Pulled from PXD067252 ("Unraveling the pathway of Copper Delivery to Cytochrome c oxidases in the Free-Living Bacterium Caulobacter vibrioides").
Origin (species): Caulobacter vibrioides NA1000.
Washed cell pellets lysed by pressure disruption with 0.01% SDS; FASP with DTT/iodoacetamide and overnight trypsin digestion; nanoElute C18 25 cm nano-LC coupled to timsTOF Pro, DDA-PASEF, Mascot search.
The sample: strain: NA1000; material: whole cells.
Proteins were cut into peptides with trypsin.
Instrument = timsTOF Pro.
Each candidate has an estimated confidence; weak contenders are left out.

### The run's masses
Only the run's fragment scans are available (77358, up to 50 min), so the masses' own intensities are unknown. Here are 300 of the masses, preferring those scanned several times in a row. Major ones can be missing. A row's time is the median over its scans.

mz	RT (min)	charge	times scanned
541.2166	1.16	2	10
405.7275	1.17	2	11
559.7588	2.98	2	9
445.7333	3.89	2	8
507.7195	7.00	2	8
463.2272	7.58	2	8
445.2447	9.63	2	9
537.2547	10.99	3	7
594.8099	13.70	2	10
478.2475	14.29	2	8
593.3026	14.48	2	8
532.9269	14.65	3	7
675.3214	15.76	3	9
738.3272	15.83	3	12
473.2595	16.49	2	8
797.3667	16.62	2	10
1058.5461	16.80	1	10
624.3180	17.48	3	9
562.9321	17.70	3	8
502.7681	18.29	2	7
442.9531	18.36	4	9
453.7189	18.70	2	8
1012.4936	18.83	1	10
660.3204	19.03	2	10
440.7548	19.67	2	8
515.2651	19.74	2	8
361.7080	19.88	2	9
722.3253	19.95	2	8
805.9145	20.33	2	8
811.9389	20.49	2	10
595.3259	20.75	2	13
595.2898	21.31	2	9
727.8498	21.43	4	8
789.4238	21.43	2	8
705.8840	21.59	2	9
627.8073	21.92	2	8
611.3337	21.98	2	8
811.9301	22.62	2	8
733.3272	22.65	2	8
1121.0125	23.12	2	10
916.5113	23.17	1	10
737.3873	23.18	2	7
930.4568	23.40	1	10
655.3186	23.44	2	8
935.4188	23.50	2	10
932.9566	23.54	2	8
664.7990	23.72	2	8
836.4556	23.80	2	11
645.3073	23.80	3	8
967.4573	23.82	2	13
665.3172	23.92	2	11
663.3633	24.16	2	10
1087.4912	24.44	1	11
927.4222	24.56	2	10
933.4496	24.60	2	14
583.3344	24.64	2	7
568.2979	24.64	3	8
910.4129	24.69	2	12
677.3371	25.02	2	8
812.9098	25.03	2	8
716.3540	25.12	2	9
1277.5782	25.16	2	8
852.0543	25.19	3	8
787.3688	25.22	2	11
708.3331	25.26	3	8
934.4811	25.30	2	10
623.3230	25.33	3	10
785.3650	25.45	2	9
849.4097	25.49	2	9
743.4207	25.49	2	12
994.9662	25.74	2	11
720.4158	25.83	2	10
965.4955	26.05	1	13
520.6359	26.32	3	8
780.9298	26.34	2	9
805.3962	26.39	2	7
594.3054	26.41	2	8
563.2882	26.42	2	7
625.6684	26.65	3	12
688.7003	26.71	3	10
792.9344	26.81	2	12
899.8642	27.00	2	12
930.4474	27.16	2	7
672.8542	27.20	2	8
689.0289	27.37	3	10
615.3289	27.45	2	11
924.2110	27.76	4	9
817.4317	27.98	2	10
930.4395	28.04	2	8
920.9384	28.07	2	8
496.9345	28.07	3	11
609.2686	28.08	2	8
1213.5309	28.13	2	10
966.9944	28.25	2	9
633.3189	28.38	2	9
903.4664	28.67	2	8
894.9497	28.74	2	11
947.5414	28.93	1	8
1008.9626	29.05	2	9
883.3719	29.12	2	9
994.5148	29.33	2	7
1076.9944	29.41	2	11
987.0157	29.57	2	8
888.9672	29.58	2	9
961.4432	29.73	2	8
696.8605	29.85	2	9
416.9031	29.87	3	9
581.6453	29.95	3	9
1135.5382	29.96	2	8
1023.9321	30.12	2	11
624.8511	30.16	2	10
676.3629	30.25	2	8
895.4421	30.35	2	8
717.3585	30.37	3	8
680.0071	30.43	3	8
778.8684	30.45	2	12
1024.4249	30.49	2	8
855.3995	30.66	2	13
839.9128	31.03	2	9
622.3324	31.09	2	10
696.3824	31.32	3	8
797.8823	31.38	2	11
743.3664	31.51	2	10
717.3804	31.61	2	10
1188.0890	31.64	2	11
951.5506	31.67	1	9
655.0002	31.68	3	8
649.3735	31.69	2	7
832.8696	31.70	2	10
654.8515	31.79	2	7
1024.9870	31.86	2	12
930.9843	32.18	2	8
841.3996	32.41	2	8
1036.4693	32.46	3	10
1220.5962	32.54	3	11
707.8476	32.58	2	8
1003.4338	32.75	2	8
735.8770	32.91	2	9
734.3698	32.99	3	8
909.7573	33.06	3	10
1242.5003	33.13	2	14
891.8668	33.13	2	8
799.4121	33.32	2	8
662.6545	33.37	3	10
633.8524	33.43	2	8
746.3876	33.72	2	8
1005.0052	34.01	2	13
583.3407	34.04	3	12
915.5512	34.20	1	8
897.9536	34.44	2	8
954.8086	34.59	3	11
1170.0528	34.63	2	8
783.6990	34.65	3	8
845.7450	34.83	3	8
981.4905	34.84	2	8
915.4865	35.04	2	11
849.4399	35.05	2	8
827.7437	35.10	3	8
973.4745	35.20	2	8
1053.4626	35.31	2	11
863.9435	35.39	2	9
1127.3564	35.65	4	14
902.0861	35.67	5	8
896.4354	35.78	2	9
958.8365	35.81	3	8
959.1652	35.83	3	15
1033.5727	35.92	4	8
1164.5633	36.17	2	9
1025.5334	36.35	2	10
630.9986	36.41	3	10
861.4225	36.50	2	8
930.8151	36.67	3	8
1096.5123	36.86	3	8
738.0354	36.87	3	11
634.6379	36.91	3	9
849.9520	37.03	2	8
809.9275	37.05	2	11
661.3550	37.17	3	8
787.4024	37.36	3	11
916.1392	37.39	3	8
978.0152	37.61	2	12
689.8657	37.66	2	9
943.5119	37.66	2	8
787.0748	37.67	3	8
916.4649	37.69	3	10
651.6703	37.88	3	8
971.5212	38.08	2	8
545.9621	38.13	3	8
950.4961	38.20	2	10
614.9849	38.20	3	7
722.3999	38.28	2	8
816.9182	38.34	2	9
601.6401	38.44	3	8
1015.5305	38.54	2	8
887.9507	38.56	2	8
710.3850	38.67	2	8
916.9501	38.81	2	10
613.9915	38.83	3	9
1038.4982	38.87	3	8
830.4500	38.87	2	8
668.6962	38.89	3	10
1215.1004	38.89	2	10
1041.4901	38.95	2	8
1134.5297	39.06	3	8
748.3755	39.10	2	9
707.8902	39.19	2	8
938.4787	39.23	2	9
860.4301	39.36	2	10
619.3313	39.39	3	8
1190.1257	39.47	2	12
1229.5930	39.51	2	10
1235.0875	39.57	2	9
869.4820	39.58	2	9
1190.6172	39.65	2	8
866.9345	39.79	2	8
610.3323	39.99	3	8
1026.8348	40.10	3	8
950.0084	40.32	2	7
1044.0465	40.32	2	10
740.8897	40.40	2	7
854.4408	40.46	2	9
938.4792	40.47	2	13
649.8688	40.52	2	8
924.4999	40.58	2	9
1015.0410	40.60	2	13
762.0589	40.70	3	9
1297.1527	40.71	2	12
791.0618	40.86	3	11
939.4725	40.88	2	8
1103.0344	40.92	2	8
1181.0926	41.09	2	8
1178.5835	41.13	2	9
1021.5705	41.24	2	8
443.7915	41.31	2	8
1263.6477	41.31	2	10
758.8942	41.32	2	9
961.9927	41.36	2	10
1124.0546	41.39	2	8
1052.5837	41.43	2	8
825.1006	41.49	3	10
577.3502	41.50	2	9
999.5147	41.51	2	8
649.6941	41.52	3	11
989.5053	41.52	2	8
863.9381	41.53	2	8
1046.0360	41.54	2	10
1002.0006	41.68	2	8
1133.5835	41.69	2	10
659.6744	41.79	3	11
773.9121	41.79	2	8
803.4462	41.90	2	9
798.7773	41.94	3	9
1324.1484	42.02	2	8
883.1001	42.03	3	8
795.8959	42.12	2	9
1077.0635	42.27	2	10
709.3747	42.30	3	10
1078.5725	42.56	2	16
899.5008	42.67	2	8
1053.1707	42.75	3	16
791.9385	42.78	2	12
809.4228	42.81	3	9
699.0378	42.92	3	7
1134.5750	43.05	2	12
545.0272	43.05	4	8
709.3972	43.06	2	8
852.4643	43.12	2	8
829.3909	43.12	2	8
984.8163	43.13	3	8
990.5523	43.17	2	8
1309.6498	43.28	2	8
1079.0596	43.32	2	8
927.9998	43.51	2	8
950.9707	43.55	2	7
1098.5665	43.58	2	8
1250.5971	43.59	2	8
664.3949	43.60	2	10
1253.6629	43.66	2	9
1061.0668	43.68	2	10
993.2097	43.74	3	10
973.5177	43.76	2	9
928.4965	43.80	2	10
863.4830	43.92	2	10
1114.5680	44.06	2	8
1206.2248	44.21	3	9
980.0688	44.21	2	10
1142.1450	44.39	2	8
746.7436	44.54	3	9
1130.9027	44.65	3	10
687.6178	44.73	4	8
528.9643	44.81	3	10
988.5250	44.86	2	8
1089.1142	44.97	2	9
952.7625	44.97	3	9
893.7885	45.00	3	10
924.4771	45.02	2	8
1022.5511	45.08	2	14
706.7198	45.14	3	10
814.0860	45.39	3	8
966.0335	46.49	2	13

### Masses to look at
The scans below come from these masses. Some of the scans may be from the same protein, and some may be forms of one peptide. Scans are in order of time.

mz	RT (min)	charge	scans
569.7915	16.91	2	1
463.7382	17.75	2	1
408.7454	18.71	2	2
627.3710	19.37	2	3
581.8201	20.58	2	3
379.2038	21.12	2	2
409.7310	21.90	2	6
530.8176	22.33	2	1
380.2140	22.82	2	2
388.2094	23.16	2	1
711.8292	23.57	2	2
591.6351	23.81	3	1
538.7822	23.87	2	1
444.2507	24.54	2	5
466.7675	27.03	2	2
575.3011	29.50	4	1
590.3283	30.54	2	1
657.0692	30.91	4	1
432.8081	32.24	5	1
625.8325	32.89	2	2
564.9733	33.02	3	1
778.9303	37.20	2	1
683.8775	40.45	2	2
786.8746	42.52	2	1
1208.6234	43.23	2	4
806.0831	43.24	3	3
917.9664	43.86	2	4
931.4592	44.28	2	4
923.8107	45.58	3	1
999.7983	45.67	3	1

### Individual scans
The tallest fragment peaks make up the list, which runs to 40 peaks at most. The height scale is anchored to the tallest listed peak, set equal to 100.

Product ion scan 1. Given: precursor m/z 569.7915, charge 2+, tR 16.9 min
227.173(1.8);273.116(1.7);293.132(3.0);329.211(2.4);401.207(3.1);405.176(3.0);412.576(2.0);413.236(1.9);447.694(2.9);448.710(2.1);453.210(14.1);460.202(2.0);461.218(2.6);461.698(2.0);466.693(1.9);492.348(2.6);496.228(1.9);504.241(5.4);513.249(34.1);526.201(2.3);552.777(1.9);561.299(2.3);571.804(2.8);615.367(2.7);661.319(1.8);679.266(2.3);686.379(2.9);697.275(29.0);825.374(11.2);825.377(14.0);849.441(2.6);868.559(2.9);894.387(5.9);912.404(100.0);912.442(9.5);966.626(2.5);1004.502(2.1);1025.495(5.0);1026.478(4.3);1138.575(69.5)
Putative IDs:
1) ILSKEDYDR 99%
Peak annotations: 227.17 = b2; 273.12 = y2-NH3; 447.69 = y7-H2O++; 453.21 = y3; 460.20 = int(SKED); 504.24 = y8-H2O++; 513.25 = y8++; 679.27 = y5-H2O; 686.38 = b6; 697.28 = y5; 825.37 = y6; 849.44 = b7; 894.39 = y7-H2O; 912.40 = y7; 1025.50 = y8; 1138.58 = precursor

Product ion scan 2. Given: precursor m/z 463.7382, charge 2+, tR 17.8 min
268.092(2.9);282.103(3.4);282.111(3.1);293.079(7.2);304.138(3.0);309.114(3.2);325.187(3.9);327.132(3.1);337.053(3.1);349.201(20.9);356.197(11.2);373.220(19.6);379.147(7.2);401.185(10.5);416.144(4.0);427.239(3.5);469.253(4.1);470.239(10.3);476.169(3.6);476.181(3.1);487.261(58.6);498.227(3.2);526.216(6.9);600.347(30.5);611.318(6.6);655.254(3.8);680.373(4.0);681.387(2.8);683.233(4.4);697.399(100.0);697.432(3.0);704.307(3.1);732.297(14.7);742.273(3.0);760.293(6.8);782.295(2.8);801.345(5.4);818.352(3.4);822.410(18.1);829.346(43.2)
Putative IDs:
1) NDPINPTR 99%
Peak annotations: 325.19 = int(PIN); 327.13 = b3; 349.20 = y6++; 356.20 = y3-NH3; 373.22 = y3; 469.25 = y4-H2O; 470.24 = y4-NH3; 487.26 = y4; 600.35 = y5; 680.37 = y6-NH3; 697.40 = y6

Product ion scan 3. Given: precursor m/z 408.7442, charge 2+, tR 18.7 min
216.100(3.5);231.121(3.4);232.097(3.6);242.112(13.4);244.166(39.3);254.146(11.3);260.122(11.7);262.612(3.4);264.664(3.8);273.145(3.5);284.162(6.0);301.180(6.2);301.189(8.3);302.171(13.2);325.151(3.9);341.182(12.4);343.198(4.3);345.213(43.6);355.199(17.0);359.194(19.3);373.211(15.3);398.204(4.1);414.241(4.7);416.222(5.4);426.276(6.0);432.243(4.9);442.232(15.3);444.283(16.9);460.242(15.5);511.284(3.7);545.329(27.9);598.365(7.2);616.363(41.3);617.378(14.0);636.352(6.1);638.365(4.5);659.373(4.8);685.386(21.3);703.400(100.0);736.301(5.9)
Putative IDs:
1) ISATVTPK 99%
Peak annotations: 242.11 = int(SAT-H2O); 244.17 = y2; 254.15 = b3-H2O; 260.12 = int(SAT); 284.16 = int(TVT-H2O); 302.17 = int(TVT); 343.20 = y7-H2O++; 345.21 = y3; 355.20 = b4-H2O; 359.19 = int(SATV); 373.21 = b4; 426.28 = y4-H2O; 444.28 = y4; 545.33 = y5; 598.37 = y6-H2O; 616.36 = y6; 685.39 = y7-H2O; 703.40 = y7

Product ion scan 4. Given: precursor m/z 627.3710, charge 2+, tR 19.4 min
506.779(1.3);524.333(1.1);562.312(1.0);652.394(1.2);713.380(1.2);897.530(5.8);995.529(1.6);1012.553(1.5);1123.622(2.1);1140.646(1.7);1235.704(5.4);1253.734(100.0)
Putative IDs:
1) LKDEVQIRPR 90%
Peak annotations: 506.78 = y8++; 524.33 = y4-NH3; 562.31 = y9-NH3++; 652.39 = y5-NH3; 713.38 = b6; 897.53 = y7; 995.53 = y8-NH3; 1012.55 = y8; 1123.62 = y9-NH3; 1140.65 = y9; 1253.73 = precursor

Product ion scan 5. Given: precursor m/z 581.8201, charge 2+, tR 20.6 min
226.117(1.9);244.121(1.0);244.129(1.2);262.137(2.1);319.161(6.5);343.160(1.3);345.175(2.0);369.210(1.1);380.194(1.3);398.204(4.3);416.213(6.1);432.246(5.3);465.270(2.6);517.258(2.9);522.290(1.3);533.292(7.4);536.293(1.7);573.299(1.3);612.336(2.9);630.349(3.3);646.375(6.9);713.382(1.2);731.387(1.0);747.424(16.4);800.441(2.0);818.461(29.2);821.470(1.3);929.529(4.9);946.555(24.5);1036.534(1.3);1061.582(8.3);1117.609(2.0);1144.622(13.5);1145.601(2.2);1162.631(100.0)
Putative IDs:
1) TDKATLTIGDK 99%
Peak annotations: 244.13 = y2-H2O; 262.14 = y2; 319.16 = y3; 345.18 = b3; 398.20 = b4-H2O; 416.21 = b4; 432.25 = y4; 465.27 = y9-NH3++; 517.26 = b5; 522.29 = y10-H2O++; 533.29 = y5; 573.30 = precursor-NH3++; 612.34 = b6-H2O; 630.35 = b6; 646.38 = y6; 713.38 = b7-H2O; 731.39 = b7; 747.42 = y7; 818.46 = y8; 929.53 = y9-NH3; 946.56 = y9; 1061.58 = y10; 1162.63 = precursor

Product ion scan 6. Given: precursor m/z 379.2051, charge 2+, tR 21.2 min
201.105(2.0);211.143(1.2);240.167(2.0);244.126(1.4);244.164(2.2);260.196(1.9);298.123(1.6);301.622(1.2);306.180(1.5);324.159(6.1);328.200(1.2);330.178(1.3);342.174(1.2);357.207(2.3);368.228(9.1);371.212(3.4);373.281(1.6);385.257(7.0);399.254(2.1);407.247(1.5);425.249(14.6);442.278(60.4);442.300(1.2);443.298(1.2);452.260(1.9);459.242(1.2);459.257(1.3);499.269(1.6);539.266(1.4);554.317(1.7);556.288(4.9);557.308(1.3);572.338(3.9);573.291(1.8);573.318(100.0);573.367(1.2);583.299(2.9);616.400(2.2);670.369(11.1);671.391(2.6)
Putative IDs:
1) SPMGPIR 99%
Peak annotations: 211.14 = int(PI); 298.12 = b3-H2O; 368.23 = y3-NH3; 385.26 = y3; 425.25 = y4-NH3; 442.28 = y4; 556.29 = y5-NH3; 573.32 = y5; 583.30 = b6; 670.37 = y6

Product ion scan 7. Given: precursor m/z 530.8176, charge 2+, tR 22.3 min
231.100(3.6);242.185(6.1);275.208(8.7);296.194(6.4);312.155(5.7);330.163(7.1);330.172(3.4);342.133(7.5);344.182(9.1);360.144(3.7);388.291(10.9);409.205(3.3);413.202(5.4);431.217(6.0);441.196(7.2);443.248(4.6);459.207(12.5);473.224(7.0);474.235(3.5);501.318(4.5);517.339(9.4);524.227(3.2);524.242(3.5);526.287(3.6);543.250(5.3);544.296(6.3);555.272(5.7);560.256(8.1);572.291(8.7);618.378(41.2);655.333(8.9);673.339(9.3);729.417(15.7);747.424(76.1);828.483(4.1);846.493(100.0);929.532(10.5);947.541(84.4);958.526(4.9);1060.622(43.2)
Putative IDs:
1) ITVETELKK 99%
Peak annotations: 242.19 = int(LK); 275.21 = y2; 296.19 = b3-H2O; 312.16 = int(TVE-H2O); 330.16 = int(TVE); 344.18 = int(TEL); 388.29 = y3; 443.25 = b4; 459.21 = int(VETE); 473.22 = int(ETEL); 517.34 = y4; 526.29 = b5-H2O; 544.30 = b5; 618.38 = y5; 655.33 = b6-H2O; 673.34 = b6; 729.42 = y6-H2O; 747.42 = y6; 828.48 = y7-H2O; 846.49 = y7; 929.53 = y8-H2O; 947.54 = y8; 1060.62 = precursor

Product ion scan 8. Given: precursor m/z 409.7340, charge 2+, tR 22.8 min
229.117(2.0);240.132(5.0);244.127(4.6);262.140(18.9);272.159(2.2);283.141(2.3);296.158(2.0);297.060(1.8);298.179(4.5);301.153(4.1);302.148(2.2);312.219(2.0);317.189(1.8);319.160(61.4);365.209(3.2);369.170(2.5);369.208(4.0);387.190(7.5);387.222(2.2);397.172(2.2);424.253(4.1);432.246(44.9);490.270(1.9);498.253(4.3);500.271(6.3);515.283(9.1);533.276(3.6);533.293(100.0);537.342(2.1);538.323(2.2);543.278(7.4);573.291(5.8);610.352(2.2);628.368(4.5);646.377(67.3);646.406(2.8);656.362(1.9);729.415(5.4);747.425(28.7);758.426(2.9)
Compared with scan 5, this peptide measures about 344.17 Da lighter. The peaks in common include scan 5's y2, y3, y4, y5, y6 and y7. Shifted by that mass: that scan's b7 to 387.22 (b4 here).
Putative IDs:
1) ATLTIGDK 99%
Peak annotations: 244.13 = y2-H2O; 262.14 = y2; 272.16 = int(TIG); 301.15 = y3-H2O; 319.16 = y3; 365.21 = y7-H2O++; 387.19 = int(TIGD); 387.22 = b4; 432.25 = y4; 515.28 = y5-H2O; 533.29 = y5; 628.37 = y6-H2O; 646.38 = y6; 729.42 = y7-H2O; 747.43 = y7

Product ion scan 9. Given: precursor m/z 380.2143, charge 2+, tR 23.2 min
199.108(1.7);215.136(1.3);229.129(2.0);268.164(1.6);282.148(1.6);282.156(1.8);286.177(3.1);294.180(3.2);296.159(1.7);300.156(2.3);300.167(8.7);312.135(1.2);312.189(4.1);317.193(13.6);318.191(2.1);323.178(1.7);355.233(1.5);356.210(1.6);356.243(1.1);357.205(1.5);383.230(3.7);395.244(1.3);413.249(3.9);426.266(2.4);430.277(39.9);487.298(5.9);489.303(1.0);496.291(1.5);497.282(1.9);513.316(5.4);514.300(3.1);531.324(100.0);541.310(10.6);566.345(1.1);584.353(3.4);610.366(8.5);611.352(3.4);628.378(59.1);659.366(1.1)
Putative IDs:
1) MPTIAAR 99%
Peak annotations: 199.11 = int(PT); 229.13 = y2-NH3; 268.16 = int(TIA-H2O); 286.18 = int(TIA); 294.18 = int(PTI-H2O); 300.17 = y3-NH3; 312.14 = b3-H2O; 312.19 = int(PTI); 317.19 = y3; 383.23 = int(PTIA); 413.25 = y4-NH3; 430.28 = y4; 513.32 = y5-H2O; 514.30 = y5-NH3; 531.32 = y5; 610.37 = y6-H2O; 611.35 = y6-NH3; 628.38 = y6

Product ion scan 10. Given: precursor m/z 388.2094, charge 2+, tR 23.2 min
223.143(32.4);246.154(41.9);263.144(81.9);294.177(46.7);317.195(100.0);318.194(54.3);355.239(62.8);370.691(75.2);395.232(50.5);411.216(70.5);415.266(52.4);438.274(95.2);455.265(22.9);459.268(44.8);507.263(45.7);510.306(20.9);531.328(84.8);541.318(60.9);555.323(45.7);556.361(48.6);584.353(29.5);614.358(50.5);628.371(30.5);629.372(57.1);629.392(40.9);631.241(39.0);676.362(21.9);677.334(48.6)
Compared with scan 9, this peptide measures about 15.99 Da heavier. The peaks in common include that scan's y3, y5 and y6.
Putative IDs:
1) M(+15.99)PTIAAR 98%
Peak annotations: 246.15 = y2; 317.20 = y3; 395.23 = b4-CH4SO; 531.33 = y5; 628.37 = y6

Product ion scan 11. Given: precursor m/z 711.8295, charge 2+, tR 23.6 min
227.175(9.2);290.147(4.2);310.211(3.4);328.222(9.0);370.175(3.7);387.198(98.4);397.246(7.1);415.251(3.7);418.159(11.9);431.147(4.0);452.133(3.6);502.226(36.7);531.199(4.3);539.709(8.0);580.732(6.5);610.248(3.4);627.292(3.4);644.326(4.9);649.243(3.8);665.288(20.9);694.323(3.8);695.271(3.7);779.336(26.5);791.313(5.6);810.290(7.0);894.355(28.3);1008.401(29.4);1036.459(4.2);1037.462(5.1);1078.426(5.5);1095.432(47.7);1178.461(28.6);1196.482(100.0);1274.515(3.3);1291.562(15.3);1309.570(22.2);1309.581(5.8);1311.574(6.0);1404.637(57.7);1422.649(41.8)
Putative IDs:
1) ILTSNDNYDPDR 99%
Peak annotations: 227.18 = b2; 290.15 = y2; 310.21 = b3-H2O; 328.22 = b3; 370.18 = y3-NH3; 387.20 = y3; 397.25 = b4-H2O; 415.25 = b4; 418.16 = int(TSND); 502.23 = y4; 539.71 = y9-NH3++; 627.29 = b6-NH3; 644.33 = b6; 665.29 = y5; 779.34 = y6; 894.36 = y7; 1008.40 = y8; 1036.46 = b9; 1037.46 = b9 M+1; 1095.43 = y9; 1178.46 = y10-H2O; 1196.48 = y10; 1291.56 = y11-H2O; 1309.57 = y11; 1422.65 = precursor

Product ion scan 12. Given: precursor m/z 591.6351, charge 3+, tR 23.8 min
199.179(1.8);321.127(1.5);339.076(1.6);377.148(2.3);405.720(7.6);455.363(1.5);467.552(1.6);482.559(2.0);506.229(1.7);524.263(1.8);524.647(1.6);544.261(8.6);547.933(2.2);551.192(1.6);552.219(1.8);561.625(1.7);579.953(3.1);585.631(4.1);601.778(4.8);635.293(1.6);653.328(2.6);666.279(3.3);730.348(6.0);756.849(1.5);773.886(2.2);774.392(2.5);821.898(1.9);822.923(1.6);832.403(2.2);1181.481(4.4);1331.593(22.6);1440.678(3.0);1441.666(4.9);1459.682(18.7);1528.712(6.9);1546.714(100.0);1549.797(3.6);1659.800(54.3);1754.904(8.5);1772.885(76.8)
Compared with scan 1, the neutral mass is about 634.32 Da heavier. Moved by the same mass: scan 1's y5 to 1331.59 (y10 here), y6 to 1459.68 (y11 here), y7 to 1546.71 (y12 here), y8 to 1659.80 (y13 here).
Putative IDs:
1) ILSKEDYDRTETFR 99%
Peak annotations: 199.18 = a2; 544.26 = y8++; 585.63 = precursor-H2O+++; 601.78 = y9++; 653.33 = y5; 730.35 = y11++; 821.90 = y13-NH3++; 832.40 = b7-NH3; 1331.59 = y10; 1441.67 = y11-H2O; 1459.68 = y11; 1528.71 = y12-H2O; 1546.71 = y12; 1659.80 = y13; 1772.89 = precursor

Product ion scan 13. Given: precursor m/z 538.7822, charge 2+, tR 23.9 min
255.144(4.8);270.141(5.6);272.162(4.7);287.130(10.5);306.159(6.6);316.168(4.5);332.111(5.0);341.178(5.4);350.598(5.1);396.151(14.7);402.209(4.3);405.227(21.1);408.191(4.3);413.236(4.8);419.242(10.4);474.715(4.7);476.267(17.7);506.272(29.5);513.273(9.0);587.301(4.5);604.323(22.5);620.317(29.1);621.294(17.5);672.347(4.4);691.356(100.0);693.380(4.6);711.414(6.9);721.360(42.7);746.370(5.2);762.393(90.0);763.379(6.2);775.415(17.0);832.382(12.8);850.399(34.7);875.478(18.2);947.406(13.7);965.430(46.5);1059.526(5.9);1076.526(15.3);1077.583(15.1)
Putative IDs:
1) SNLASQAVMR 99%
Peak annotations: 272.16 = int(LAS); 306.16 = y2; 405.23 = y3; 476.27 = y4; 587.30 = y5-NH3; 604.32 = y5; 691.36 = y6; 762.39 = y7; 875.48 = y8
Another precursor seems to contribute: IDETNSFPR/2 at m/z 539.76, with 419.24 = y3; 506.27 = y4; 620.32 = y5; 721.36 = y6; 965.43 = y8

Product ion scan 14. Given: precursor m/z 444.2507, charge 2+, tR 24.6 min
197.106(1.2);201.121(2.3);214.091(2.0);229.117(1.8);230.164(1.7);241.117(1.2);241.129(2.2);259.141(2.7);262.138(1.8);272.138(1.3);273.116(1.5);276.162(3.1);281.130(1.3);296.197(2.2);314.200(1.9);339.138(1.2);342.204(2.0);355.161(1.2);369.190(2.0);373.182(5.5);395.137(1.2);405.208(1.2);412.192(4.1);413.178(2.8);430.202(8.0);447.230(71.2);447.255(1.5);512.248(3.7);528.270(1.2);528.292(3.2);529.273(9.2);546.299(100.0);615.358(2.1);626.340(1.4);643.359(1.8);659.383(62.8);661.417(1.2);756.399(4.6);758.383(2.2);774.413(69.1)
Putative IDs:
1) IDIVGNTR 99%
Peak annotations: 201.12 = a2; 229.12 = b2; 259.14 = y2-NH3; 276.16 = y2; 342.20 = b3; 373.18 = y3-NH3; 430.20 = y4-NH3; 447.23 = y4; 528.29 = y5-H2O; 529.27 = y5-NH3; 546.30 = y5; 659.38 = y6; 756.40 = y7-H2O; 774.41 = y7

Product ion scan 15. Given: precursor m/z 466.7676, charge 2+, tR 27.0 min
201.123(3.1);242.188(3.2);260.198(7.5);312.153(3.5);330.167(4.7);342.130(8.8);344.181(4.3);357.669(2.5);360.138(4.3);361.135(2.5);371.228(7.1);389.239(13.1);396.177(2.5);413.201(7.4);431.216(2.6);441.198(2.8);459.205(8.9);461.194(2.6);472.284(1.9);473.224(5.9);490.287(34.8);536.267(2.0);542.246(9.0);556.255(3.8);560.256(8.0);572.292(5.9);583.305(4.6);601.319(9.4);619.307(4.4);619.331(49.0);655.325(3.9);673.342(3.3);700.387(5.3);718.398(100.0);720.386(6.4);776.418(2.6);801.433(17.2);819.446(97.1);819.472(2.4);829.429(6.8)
Against scan 7, the neutral mass is about 128.10 Da lighter. The peaks in common include scan 7's b6. Shifted by that mass: that scan's y3 to 260.20 (y2 here), y4 to 389.24 (y3 here), y5 to 490.29 (y4 here), y6 to 619.33 (y5 here), y7 to 718.40 (y6 here).
Putative IDs:
1) ITVETELK 99%
Peak annotations: 201.12 = int(TV); 242.19 = y2-H2O; 260.20 = y2; 312.15 = int(TVE-H2O); 330.17 = int(TVE); 342.13 = int(ETE-H2O); 344.18 = int(TEL); 360.14 = int(ETE); 371.23 = y3-H2O; 389.24 = y3; 431.22 = int(TVET); 459.21 = int(VETE); 473.22 = int(ETEL); 490.29 = y4; 601.32 = y5-H2O; 619.33 = y5; 655.33 = b6-H2O; 673.34 = b6; 700.39 = y6-H2O; 718.40 = y6; 801.43 = y7-H2O; 819.45 = y7

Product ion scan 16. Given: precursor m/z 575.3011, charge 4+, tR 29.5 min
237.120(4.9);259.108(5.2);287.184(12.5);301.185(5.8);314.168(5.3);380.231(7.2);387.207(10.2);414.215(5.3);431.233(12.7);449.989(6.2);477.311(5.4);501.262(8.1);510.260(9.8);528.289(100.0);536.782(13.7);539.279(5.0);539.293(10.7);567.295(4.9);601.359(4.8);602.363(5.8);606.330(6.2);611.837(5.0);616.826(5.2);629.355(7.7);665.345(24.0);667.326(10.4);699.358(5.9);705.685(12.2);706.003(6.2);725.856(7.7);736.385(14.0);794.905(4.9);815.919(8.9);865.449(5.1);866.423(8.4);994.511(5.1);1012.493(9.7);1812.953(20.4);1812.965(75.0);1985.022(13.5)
Putative IDs:
1) LAEGDPLRPHVTFEAHPQAGR 90%
Peak annotations: 314.17 = b3; 414.22 = y4-NH3; 431.23 = y4; 528.29 = y5; 601.36 = int(PLRPH); 665.35 = y6; 736.39 = y7; 1012.49 = y9; 1812.97 = y16; 1985.02 = y18

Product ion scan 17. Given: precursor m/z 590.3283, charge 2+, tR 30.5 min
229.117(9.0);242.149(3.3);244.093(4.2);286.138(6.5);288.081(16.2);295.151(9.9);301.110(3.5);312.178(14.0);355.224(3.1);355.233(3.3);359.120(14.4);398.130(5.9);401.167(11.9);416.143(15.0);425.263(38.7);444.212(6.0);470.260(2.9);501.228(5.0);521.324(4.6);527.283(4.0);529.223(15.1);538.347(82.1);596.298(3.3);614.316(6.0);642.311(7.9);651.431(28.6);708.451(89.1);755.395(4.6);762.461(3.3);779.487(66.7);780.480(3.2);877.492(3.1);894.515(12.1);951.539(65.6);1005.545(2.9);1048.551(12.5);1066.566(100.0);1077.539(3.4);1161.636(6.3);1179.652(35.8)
Putative IDs:
1) IDGDAGILLHR 99%
Peak annotations: 229.12 = b2; 242.15 = int(AGI); 244.09 = int(GDA); 286.14 = b3; 288.08 = int(DGD); 295.15 = y2-NH3; 312.18 = y2; 355.23 = int(AGIL); 359.12 = int(DGDA); 401.17 = b4; 425.26 = y3; 501.23 = a6; 521.32 = y4-NH3; 529.22 = b6; 538.35 = y4; 614.32 = a7; 642.31 = b7; 651.43 = y5; 708.45 = y6; 755.40 = b8; 762.46 = y7-NH3; 779.49 = y7; 877.49 = y8-NH3; 894.52 = y8; 951.54 = y9; 1005.55 = b10; 1048.55 = y10-H2O; 1066.57 = y10; 1179.65 = precursor

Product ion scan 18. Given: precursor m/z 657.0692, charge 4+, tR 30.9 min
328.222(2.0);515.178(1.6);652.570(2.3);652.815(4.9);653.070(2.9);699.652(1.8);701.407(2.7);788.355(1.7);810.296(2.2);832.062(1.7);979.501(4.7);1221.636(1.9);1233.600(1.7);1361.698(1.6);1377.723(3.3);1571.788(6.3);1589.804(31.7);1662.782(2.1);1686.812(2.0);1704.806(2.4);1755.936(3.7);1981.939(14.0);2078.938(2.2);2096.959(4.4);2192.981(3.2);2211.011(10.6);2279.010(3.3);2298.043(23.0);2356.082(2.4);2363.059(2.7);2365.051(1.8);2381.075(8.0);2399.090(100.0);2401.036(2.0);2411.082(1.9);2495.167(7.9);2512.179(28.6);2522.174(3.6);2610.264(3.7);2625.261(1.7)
Compared with scan 11, the neutral mass is about 1202.60 Da heavier. Shared peaks include scan 11's b3. Shifted by that mass: scan 11's y3 to 1589.80 (y12 here), y6 to 1981.94 (y15 here), y7 to 2096.96 (y16 here), y8 to 2211.01 (y17 here), y9 to 2298.04 (y18 here).
Putative IDs:
1) ILTSNDNYDPDRIEYDREQLR 99%
Peak annotations: 328.22 = b3; 652.57 = precursor-H2O++++; 652.82 = precursor-NH3++++; 653.07 = precursor-NH3++++ M+1; 699.65 = y16+++; 701.41 = y5; 979.50 = y7; 1221.64 = y9; 1377.72 = y10; 1571.79 = y12-H2O; 1589.80 = y12; 1686.81 = y13-H2O; 1981.94 = y15; 2078.94 = y16-H2O; 2096.96 = y16; 2192.98 = b18-NH3; 2211.01 = y17; 2298.04 = y18; 2381.08 = y19-H2O; 2399.09 = y19; 2495.17 = y20-NH3; 2512.18 = y20; 2625.26 = precursor

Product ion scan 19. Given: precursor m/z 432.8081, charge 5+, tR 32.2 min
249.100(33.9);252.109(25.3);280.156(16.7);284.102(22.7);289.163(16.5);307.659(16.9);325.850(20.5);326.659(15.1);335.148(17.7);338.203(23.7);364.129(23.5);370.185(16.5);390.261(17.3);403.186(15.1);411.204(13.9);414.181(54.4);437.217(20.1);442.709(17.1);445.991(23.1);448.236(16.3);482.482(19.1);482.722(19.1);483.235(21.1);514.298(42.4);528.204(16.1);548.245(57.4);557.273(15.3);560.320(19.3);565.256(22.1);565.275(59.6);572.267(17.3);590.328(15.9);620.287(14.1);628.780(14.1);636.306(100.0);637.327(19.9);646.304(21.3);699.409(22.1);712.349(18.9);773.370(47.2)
Putative IDs:
1) FEHNITYHTMLHAQFDR 90%
Peak annotations: 414.18 = b3; 437.22 = y3; 548.25 = y4-NH3; 565.28 = y4; 572.27 = b9++; 628.78 = b10-H2O++; 636.31 = y5; 773.37 = y6

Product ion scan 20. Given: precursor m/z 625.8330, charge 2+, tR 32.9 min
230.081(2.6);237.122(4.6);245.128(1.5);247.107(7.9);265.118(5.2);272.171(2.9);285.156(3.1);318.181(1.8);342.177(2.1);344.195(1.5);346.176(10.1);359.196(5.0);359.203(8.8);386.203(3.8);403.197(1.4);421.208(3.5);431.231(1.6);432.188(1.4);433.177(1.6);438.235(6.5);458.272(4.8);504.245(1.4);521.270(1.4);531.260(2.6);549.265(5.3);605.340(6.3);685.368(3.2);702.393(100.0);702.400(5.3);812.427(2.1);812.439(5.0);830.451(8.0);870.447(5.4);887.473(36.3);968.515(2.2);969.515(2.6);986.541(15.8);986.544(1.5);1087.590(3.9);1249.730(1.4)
Putative IDs:
1) YTVGQPFVSPR 99%
Peak annotations: 237.12 = a2; 245.13 = int(PF); 247.11 = b2-H2O; 265.12 = b2; 272.17 = y2; 285.16 = int(VGQ); 342.18 = y3-NH3; 344.20 = int(PFV); 346.18 = b3-H2O; 359.20 = y3; 386.20 = int(TVGQ); 403.20 = b4-H2O; 421.21 = b4; 431.23 = int(PFVS); 458.27 = y4; 521.27 = a5; 531.26 = b5-H2O; 549.27 = b5; 605.34 = y5; 685.37 = y6-NH3; 702.39 = y6; 812.44 = y7-H2O; 830.45 = y7; 870.45 = y8-NH3; 887.47 = y8; 969.52 = y9-NH3; 986.54 = y9; 1087.59 = y10

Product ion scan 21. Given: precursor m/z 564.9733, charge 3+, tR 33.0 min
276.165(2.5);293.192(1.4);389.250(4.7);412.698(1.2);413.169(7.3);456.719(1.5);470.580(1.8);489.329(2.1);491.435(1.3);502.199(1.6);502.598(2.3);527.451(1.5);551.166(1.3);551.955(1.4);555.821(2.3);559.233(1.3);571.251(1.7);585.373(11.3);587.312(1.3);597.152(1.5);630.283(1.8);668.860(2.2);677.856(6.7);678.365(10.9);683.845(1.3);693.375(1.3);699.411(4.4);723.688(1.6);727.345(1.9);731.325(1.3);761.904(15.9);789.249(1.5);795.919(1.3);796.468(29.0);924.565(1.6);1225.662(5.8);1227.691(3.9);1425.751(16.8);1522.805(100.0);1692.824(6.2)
Putative IDs:
1) AVPAEDWKPNPVLTR 99%
Peak annotations: 276.17 = y2; 293.19 = y5++; 389.25 = y3; 413.17 = int(PAED); 555.82 = y9++; 585.37 = y5; 668.86 = y11-H2O++; 677.86 = y11++; 699.41 = y6; 727.35 = int(PAEDWK); 761.90 = y13++; 796.47 = y7; 924.57 = y8; 1225.66 = y10; 1425.75 = y12; 1522.81 = y13

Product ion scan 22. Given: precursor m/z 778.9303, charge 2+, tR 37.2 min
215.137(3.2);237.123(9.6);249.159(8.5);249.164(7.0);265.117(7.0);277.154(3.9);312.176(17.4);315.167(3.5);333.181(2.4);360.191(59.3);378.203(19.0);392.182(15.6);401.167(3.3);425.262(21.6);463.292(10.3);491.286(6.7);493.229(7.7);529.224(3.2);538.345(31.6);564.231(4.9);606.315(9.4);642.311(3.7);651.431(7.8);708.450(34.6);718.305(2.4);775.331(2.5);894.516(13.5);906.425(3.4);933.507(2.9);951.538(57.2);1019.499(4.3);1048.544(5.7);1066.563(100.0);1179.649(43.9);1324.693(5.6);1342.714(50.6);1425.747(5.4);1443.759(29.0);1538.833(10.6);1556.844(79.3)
Relative to scan 17, this peptide measures about 377.20 Da heavier. The peaks in common include that scan's y2, y3, y4, y5, y6, y8, y9 and y10. Shifted by that mass: scan 17's b2 to 606.32 (b5 here), b6 to 906.43 (b9 here), b7 to 1019.50 (b10 here).
Putative IDs:
1) ITYIDGDAGILLHR 99%
Peak annotations: 215.14 = b2; 237.12 = int(TY-CO); 249.16 = int(YI-CO); 265.12 = int(TY); 277.15 = int(YI); 312.18 = y2; 360.19 = b3-H2O; 378.20 = b3; 392.18 = int(YID); 401.17 = int(IDGD); 425.26 = y3; 463.29 = a4; 491.29 = b4; 493.23 = int(TYID); 538.35 = y4; 606.32 = b5; 651.43 = y5; 708.45 = y6; 894.52 = y8; 906.43 = b9; 951.54 = y9; 1019.50 = b10; 1048.54 = y10-H2O; 1066.56 = y10; 1179.65 = y11; 1324.69 = y12-H2O; 1342.71 = y12; 1425.75 = y13-H2O; 1443.76 = y13; 1556.84 = precursor

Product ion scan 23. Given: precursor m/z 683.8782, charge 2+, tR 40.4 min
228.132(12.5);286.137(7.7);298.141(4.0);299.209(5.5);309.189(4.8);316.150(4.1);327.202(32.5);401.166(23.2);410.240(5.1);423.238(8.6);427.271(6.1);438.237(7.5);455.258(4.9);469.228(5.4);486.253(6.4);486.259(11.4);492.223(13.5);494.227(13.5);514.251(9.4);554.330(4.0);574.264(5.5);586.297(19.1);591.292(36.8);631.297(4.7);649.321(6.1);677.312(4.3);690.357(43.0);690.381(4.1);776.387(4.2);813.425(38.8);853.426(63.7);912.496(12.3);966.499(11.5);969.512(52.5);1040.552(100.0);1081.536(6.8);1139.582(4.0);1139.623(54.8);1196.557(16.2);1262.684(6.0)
Putative IDs:
1) NLVAGVNLYTFR 99%
Peak annotations: 228.13 = b2; 299.21 = a3; 309.19 = b3-H2O; 327.20 = b3; 423.24 = y3; 438.24 = b5-NH3; 455.26 = b5; 554.33 = b6; 586.30 = y4; 813.43 = y6; 912.50 = y7; 969.51 = y8; 1040.55 = y9; 1139.62 = y10
Another precursor seems to contribute: GLDDIYVVMGER/2 at m/z 683.84, with 286.14 = b3; 401.17 = b4; 492.22 = y4; 514.25 = b5; 591.29 = y5; 677.31 = b6; 690.36 = y6; 776.39 = b7; 853.43 = y7; 1081.54 = y9; 1196.56 = y10

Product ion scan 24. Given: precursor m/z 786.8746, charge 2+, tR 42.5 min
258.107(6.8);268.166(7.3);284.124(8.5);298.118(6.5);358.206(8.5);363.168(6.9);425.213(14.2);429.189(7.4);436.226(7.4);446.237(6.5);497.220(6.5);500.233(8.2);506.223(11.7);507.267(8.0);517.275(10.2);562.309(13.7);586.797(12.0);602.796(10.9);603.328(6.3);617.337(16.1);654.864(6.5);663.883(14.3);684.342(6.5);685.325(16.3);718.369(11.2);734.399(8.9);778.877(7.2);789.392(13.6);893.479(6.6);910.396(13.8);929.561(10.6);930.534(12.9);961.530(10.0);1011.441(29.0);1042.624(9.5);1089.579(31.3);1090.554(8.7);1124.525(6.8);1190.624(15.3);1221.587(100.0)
Putative IDs:
1) FGFPLTN(+0.98)DSSMSLR 40%
2) anything else 60%
Peak annotations: 358.21 = y3-NH3; 497.22 = y9-H2O++; 506.22 = y9++; 562.31 = b5; 910.40 = y8; 1011.44 = y9; 1124.53 = y10; 1221.59 = y11

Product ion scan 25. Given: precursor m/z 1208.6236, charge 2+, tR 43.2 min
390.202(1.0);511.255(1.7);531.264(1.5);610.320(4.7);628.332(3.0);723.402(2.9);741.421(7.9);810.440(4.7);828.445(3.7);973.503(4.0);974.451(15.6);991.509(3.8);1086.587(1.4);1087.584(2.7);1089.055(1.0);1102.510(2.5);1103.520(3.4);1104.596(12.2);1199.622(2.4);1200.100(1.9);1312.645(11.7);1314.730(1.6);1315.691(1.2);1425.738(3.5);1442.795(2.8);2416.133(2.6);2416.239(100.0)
Putative IDs:
1) IEQGTVLSYLPIQPGDTVDSQR 90%
Peak annotations: 390.20 = y3; 511.26 = b5-H2O; 610.32 = b6-H2O; 628.33 = b6; 723.40 = b7-H2O; 741.42 = b7; 810.44 = b8-H2O; 828.45 = b8; 973.50 = b9-H2O; 974.45 = y9; 991.51 = b9; 1086.59 = b10-H2O; 1087.58 = b10-NH3; 1102.51 = y10; 1103.52 = y10 M+1; 1104.60 = b10; 1199.62 = precursor-H2O++; 1200.10 = precursor-NH3++; 1312.65 = y12; 1314.73 = b12; 1425.74 = y13; 1442.80 = b13; 2416.24 = precursor

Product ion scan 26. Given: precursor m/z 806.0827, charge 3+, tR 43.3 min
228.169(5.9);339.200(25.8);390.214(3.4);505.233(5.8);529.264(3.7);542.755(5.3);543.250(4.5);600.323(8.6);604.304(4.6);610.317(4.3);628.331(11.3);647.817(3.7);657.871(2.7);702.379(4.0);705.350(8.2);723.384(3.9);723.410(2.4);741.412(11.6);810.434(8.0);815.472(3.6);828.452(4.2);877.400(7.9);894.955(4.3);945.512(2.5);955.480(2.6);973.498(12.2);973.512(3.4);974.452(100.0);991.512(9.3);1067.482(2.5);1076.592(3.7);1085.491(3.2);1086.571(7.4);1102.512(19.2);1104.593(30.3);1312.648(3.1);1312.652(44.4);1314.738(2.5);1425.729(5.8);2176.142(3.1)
Same neutral mass as scan 25, in a different charge state and at about the same time. The peaks in common include that scan's b8, b9, b10, b12, y9, y10, y12 and y13.
Putative IDs:
1) IEQGTVLSYLPIQPGDTVDSQR 99%
Peak annotations: 339.20 = int(PIQ); 390.21 = y3; 505.23 = y4; 529.26 = b5; 542.76 = y10-H2O++; 543.25 = y10-NH3++; 604.30 = y5; 610.32 = b6-H2O; 628.33 = b6; 647.82 = y12-H2O++; 705.35 = y6; 723.41 = b7-H2O; 741.41 = b7; 810.43 = b8-H2O; 828.45 = b8; 877.40 = y8; 894.96 = y16++; 973.50 = b9-H2O; 974.45 = y9; 991.51 = b9; 1076.59 = a10; 1085.49 = y10-NH3; 1086.57 = b10-H2O; 1102.51 = y10; 1104.59 = b10; 1312.65 = y12; 1314.74 = b12; 1425.73 = y13

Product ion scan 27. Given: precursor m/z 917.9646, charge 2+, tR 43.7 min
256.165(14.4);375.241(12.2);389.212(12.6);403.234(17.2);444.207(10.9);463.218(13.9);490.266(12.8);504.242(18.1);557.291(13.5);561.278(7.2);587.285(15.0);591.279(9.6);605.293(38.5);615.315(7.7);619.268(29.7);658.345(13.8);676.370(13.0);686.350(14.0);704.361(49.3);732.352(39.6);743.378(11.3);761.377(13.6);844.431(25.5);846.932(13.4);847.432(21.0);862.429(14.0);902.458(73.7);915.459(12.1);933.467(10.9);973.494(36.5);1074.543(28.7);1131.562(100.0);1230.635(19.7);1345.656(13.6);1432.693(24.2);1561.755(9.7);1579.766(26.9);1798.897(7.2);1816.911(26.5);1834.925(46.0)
Putative IDs:
1) AALFSDVGTAGLLDDVDR 99%
Peak annotations: 256.17 = b3; 375.24 = a4; 389.21 = y3; 403.23 = b4; 463.22 = int(LFSD); 490.27 = b5; 504.24 = y4; 587.29 = b6-H2O; 605.29 = b6; 619.27 = y5; 676.37 = a7; 686.35 = b7-H2O; 704.36 = b7; 732.35 = y6; 743.38 = b8-H2O; 761.38 = b8; 846.93 = y16++; 847.43 = y16++ M+1; 862.43 = b9; 902.46 = y8; 915.46 = b10-H2O; 933.47 = b10; 973.49 = y9; 1074.54 = y10; 1131.56 = y11; 1230.64 = y12; 1345.66 = y13; 1432.69 = y14; 1561.76 = y15-H2O; 1579.77 = y15; 1834.93 = precursor

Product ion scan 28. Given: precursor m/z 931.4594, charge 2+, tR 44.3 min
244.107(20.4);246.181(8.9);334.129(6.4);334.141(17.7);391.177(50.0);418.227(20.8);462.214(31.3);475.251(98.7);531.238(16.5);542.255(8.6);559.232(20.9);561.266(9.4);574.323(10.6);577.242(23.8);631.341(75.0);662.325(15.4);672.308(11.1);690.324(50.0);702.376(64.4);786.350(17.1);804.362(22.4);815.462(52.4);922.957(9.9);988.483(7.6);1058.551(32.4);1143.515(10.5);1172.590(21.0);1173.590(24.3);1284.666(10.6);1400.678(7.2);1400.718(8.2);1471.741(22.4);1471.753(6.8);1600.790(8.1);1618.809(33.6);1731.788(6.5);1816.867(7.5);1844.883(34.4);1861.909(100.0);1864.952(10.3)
Putative IDs:
1) GWFADLNQDLAGVGGDVK 99%
Peak annotations: 244.11 = b2; 246.18 = y2; 334.14 = int(FAD); 391.18 = b3; 418.23 = y4; 462.21 = b4; 475.25 = y5; 559.23 = b5-H2O; 574.32 = y6; 577.24 = b5; 631.34 = y7; 662.33 = a6; 672.31 = b6-H2O; 690.32 = b6; 702.38 = y8; 786.35 = b7-H2O; 804.36 = b7; 815.46 = y9; 1058.55 = y11; 1143.52 = b10-NH3; 1172.59 = y12; 1173.59 = y12 M+1; 1471.74 = y15; 1600.79 = y16-H2O; 1618.81 = y16; 1861.91 = precursor

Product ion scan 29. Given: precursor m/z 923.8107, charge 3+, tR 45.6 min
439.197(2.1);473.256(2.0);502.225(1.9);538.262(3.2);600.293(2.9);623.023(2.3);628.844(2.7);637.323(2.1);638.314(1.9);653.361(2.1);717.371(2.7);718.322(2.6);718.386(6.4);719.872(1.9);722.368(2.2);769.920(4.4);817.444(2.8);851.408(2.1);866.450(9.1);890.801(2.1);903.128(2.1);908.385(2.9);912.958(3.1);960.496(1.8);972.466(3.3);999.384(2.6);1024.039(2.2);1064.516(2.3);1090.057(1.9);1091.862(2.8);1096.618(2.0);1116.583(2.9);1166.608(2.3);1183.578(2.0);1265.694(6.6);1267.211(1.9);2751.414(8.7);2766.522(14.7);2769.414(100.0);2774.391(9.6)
Putative IDs:
1) TAHEVLAELGHN(+0.98)NDPLLQVAQELEK 10%
2) TAHEVLAELGHNNDPLLQVAQELEK selected as M+1 10%
3) TAHEVLAELGHNNDPLLQVAQ(+0.98)ELEK 10%
4) TAHEVLAELGHNNDPLLQ(+0.98)VAQELEK 5%
5) anything else 65%
Peak annotations, assuming the first: 439.20 = b4; 538.26 = b5; 637.32 = b12++; 717.37 = y6; 866.45 = y23+++; 1116.58 = y20++; 2769.41 = precursor

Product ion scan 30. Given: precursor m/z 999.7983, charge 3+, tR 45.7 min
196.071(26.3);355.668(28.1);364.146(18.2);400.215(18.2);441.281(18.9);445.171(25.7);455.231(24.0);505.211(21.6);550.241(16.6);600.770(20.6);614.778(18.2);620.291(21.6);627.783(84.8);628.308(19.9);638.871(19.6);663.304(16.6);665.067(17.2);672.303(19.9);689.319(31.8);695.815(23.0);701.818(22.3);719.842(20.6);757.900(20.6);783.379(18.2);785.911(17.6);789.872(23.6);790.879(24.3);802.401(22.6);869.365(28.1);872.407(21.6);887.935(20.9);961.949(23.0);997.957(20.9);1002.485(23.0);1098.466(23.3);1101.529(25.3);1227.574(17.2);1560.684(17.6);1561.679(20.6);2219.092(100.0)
Putative IDs:
1) DAHPM(+15.99)AVMTGAVGALSAFYSDSINVDDAR 50%
2) DAHPMAVM(+15.99)TGAVGALSAFYSDSINVDDAR 35%
The site of the modification is ambiguous.
Peak annotations, assuming the first: 505.21 = b10-H2O++; 627.78 = b13++; 663.30 = b14++; 689.32 = y6; 719.84 = b15++; 789.87 = b17-H2O++; 802.40 = y7; 869.37 = b8; 872.41 = b18++; 1098.47 = b11

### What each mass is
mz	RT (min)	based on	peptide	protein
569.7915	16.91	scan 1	ILSKEDYDR	bamA
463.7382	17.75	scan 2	NDPINPTR	bamA
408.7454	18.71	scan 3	ISATVTPK	bamA
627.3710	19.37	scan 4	LKDEVQIRPR	bamA
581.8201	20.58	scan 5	TDKATLTIGDK	Citrate synthase (A0A0H3C985)
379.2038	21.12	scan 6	SPMGPIR	bamA
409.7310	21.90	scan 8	ATLTIGDK	Citrate synthase (A0A0H3C985)
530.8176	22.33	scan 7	ITVETELKK	bamA
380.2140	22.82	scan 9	MPTIAAR	Citrate synthase (A0A0H3C985)
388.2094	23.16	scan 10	M(+15.99)PTIAAR	Citrate synthase (A0A0H3C985)
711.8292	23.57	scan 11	ILTSNDNYDPDR	bamA
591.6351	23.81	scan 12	ILSKEDYDRTETFR	bamA
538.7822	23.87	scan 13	SNLASQAVMR	Ribosomal-protein-alanine acetyltransferase (A0A0H3C318)
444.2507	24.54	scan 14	IDIVGNTR	bamA
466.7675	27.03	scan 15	ITVETELK	bamA
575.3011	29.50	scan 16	LAEGDPLRPHVTFEAHPQAGR	Ribosomal-protein-alanine acetyltransferase (A0A0H3C318)
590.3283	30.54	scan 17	IDGDAGILLHR	Citrate synthase (A0A0H3C985)
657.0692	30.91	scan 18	ILTSNDNYDPDRIEYDREQLR	bamA
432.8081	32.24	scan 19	FEHNITYHTMLHAQFDR	Citrate synthase (A0A0H3C985)
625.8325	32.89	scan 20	YTVGQPFVSPR	Citrate synthase (A0A0H3C985)
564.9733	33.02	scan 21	AVPAEDWKPNPVLTR	Citrate synthase (A0A0H3C985)
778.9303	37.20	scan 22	ITYIDGDAGILLHR	Citrate synthase (A0A0H3C985)
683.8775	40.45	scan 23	NLVAGVNLYTFR	bamA
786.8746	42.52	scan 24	FGFPLTN(+0.98)DSSMSLR (only a guess)	bamA, if the peptide is right
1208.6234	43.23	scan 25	IEQGTVLSYLPIQPGDTVDSQR	bamA
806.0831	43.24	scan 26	IEQGTVLSYLPIQPGDTVDSQR	bamA
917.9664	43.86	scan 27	AALFSDVGTAGLLDDVDR	bamA
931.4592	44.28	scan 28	GWFADLNQDLAGVGGDVK	bamA
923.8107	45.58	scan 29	TAHEVLAELGHN(+0.98)NDPLLQVAQELEK (only a guess)	Citrate synthase (A0A0H3C985), if the peptide is right
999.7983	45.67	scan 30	DAHPM(+15.99)AVMTGAVGALSAFYSDSINVDDAR (site uncertain)	Citrate synthase (A0A0H3C985)

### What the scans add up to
- Scans 1, 2, 3, 4, 6, 7, 11, 12, 14, 15, 18, 23, 25, 26, 27 and 28: 15 peptides of Outer membrane protein assembly factor BamA (bamA, A0A0H3C9L0). These scans cover residues 55-76, 128-137, 162-169, 222-242, 286-294, 368-375, 497-508, 587-612, 708-725, 754-760 and 766-779 of its 787 residues. Scan 24 may belong here too.
- Scans 5, 8, 9, 10, 17, 19, 20, 21, 22 and 30: 9 peptides of Citrate synthase (CCNA_01983, A0A0H3C985). These scans cover residues 2-12, 56-69, 103-119, 127-155, 168-174, 178-188 and 203-217 of its 426 residues. Scan 29 may belong here too.
- Scans 13 and 16: 2 peptides of Ribosomal-protein-alanine acetyltransferase (CCNA_00213, A0A0H3C318). These scans cover residues 133-142 and 159-179 of its 182 residues.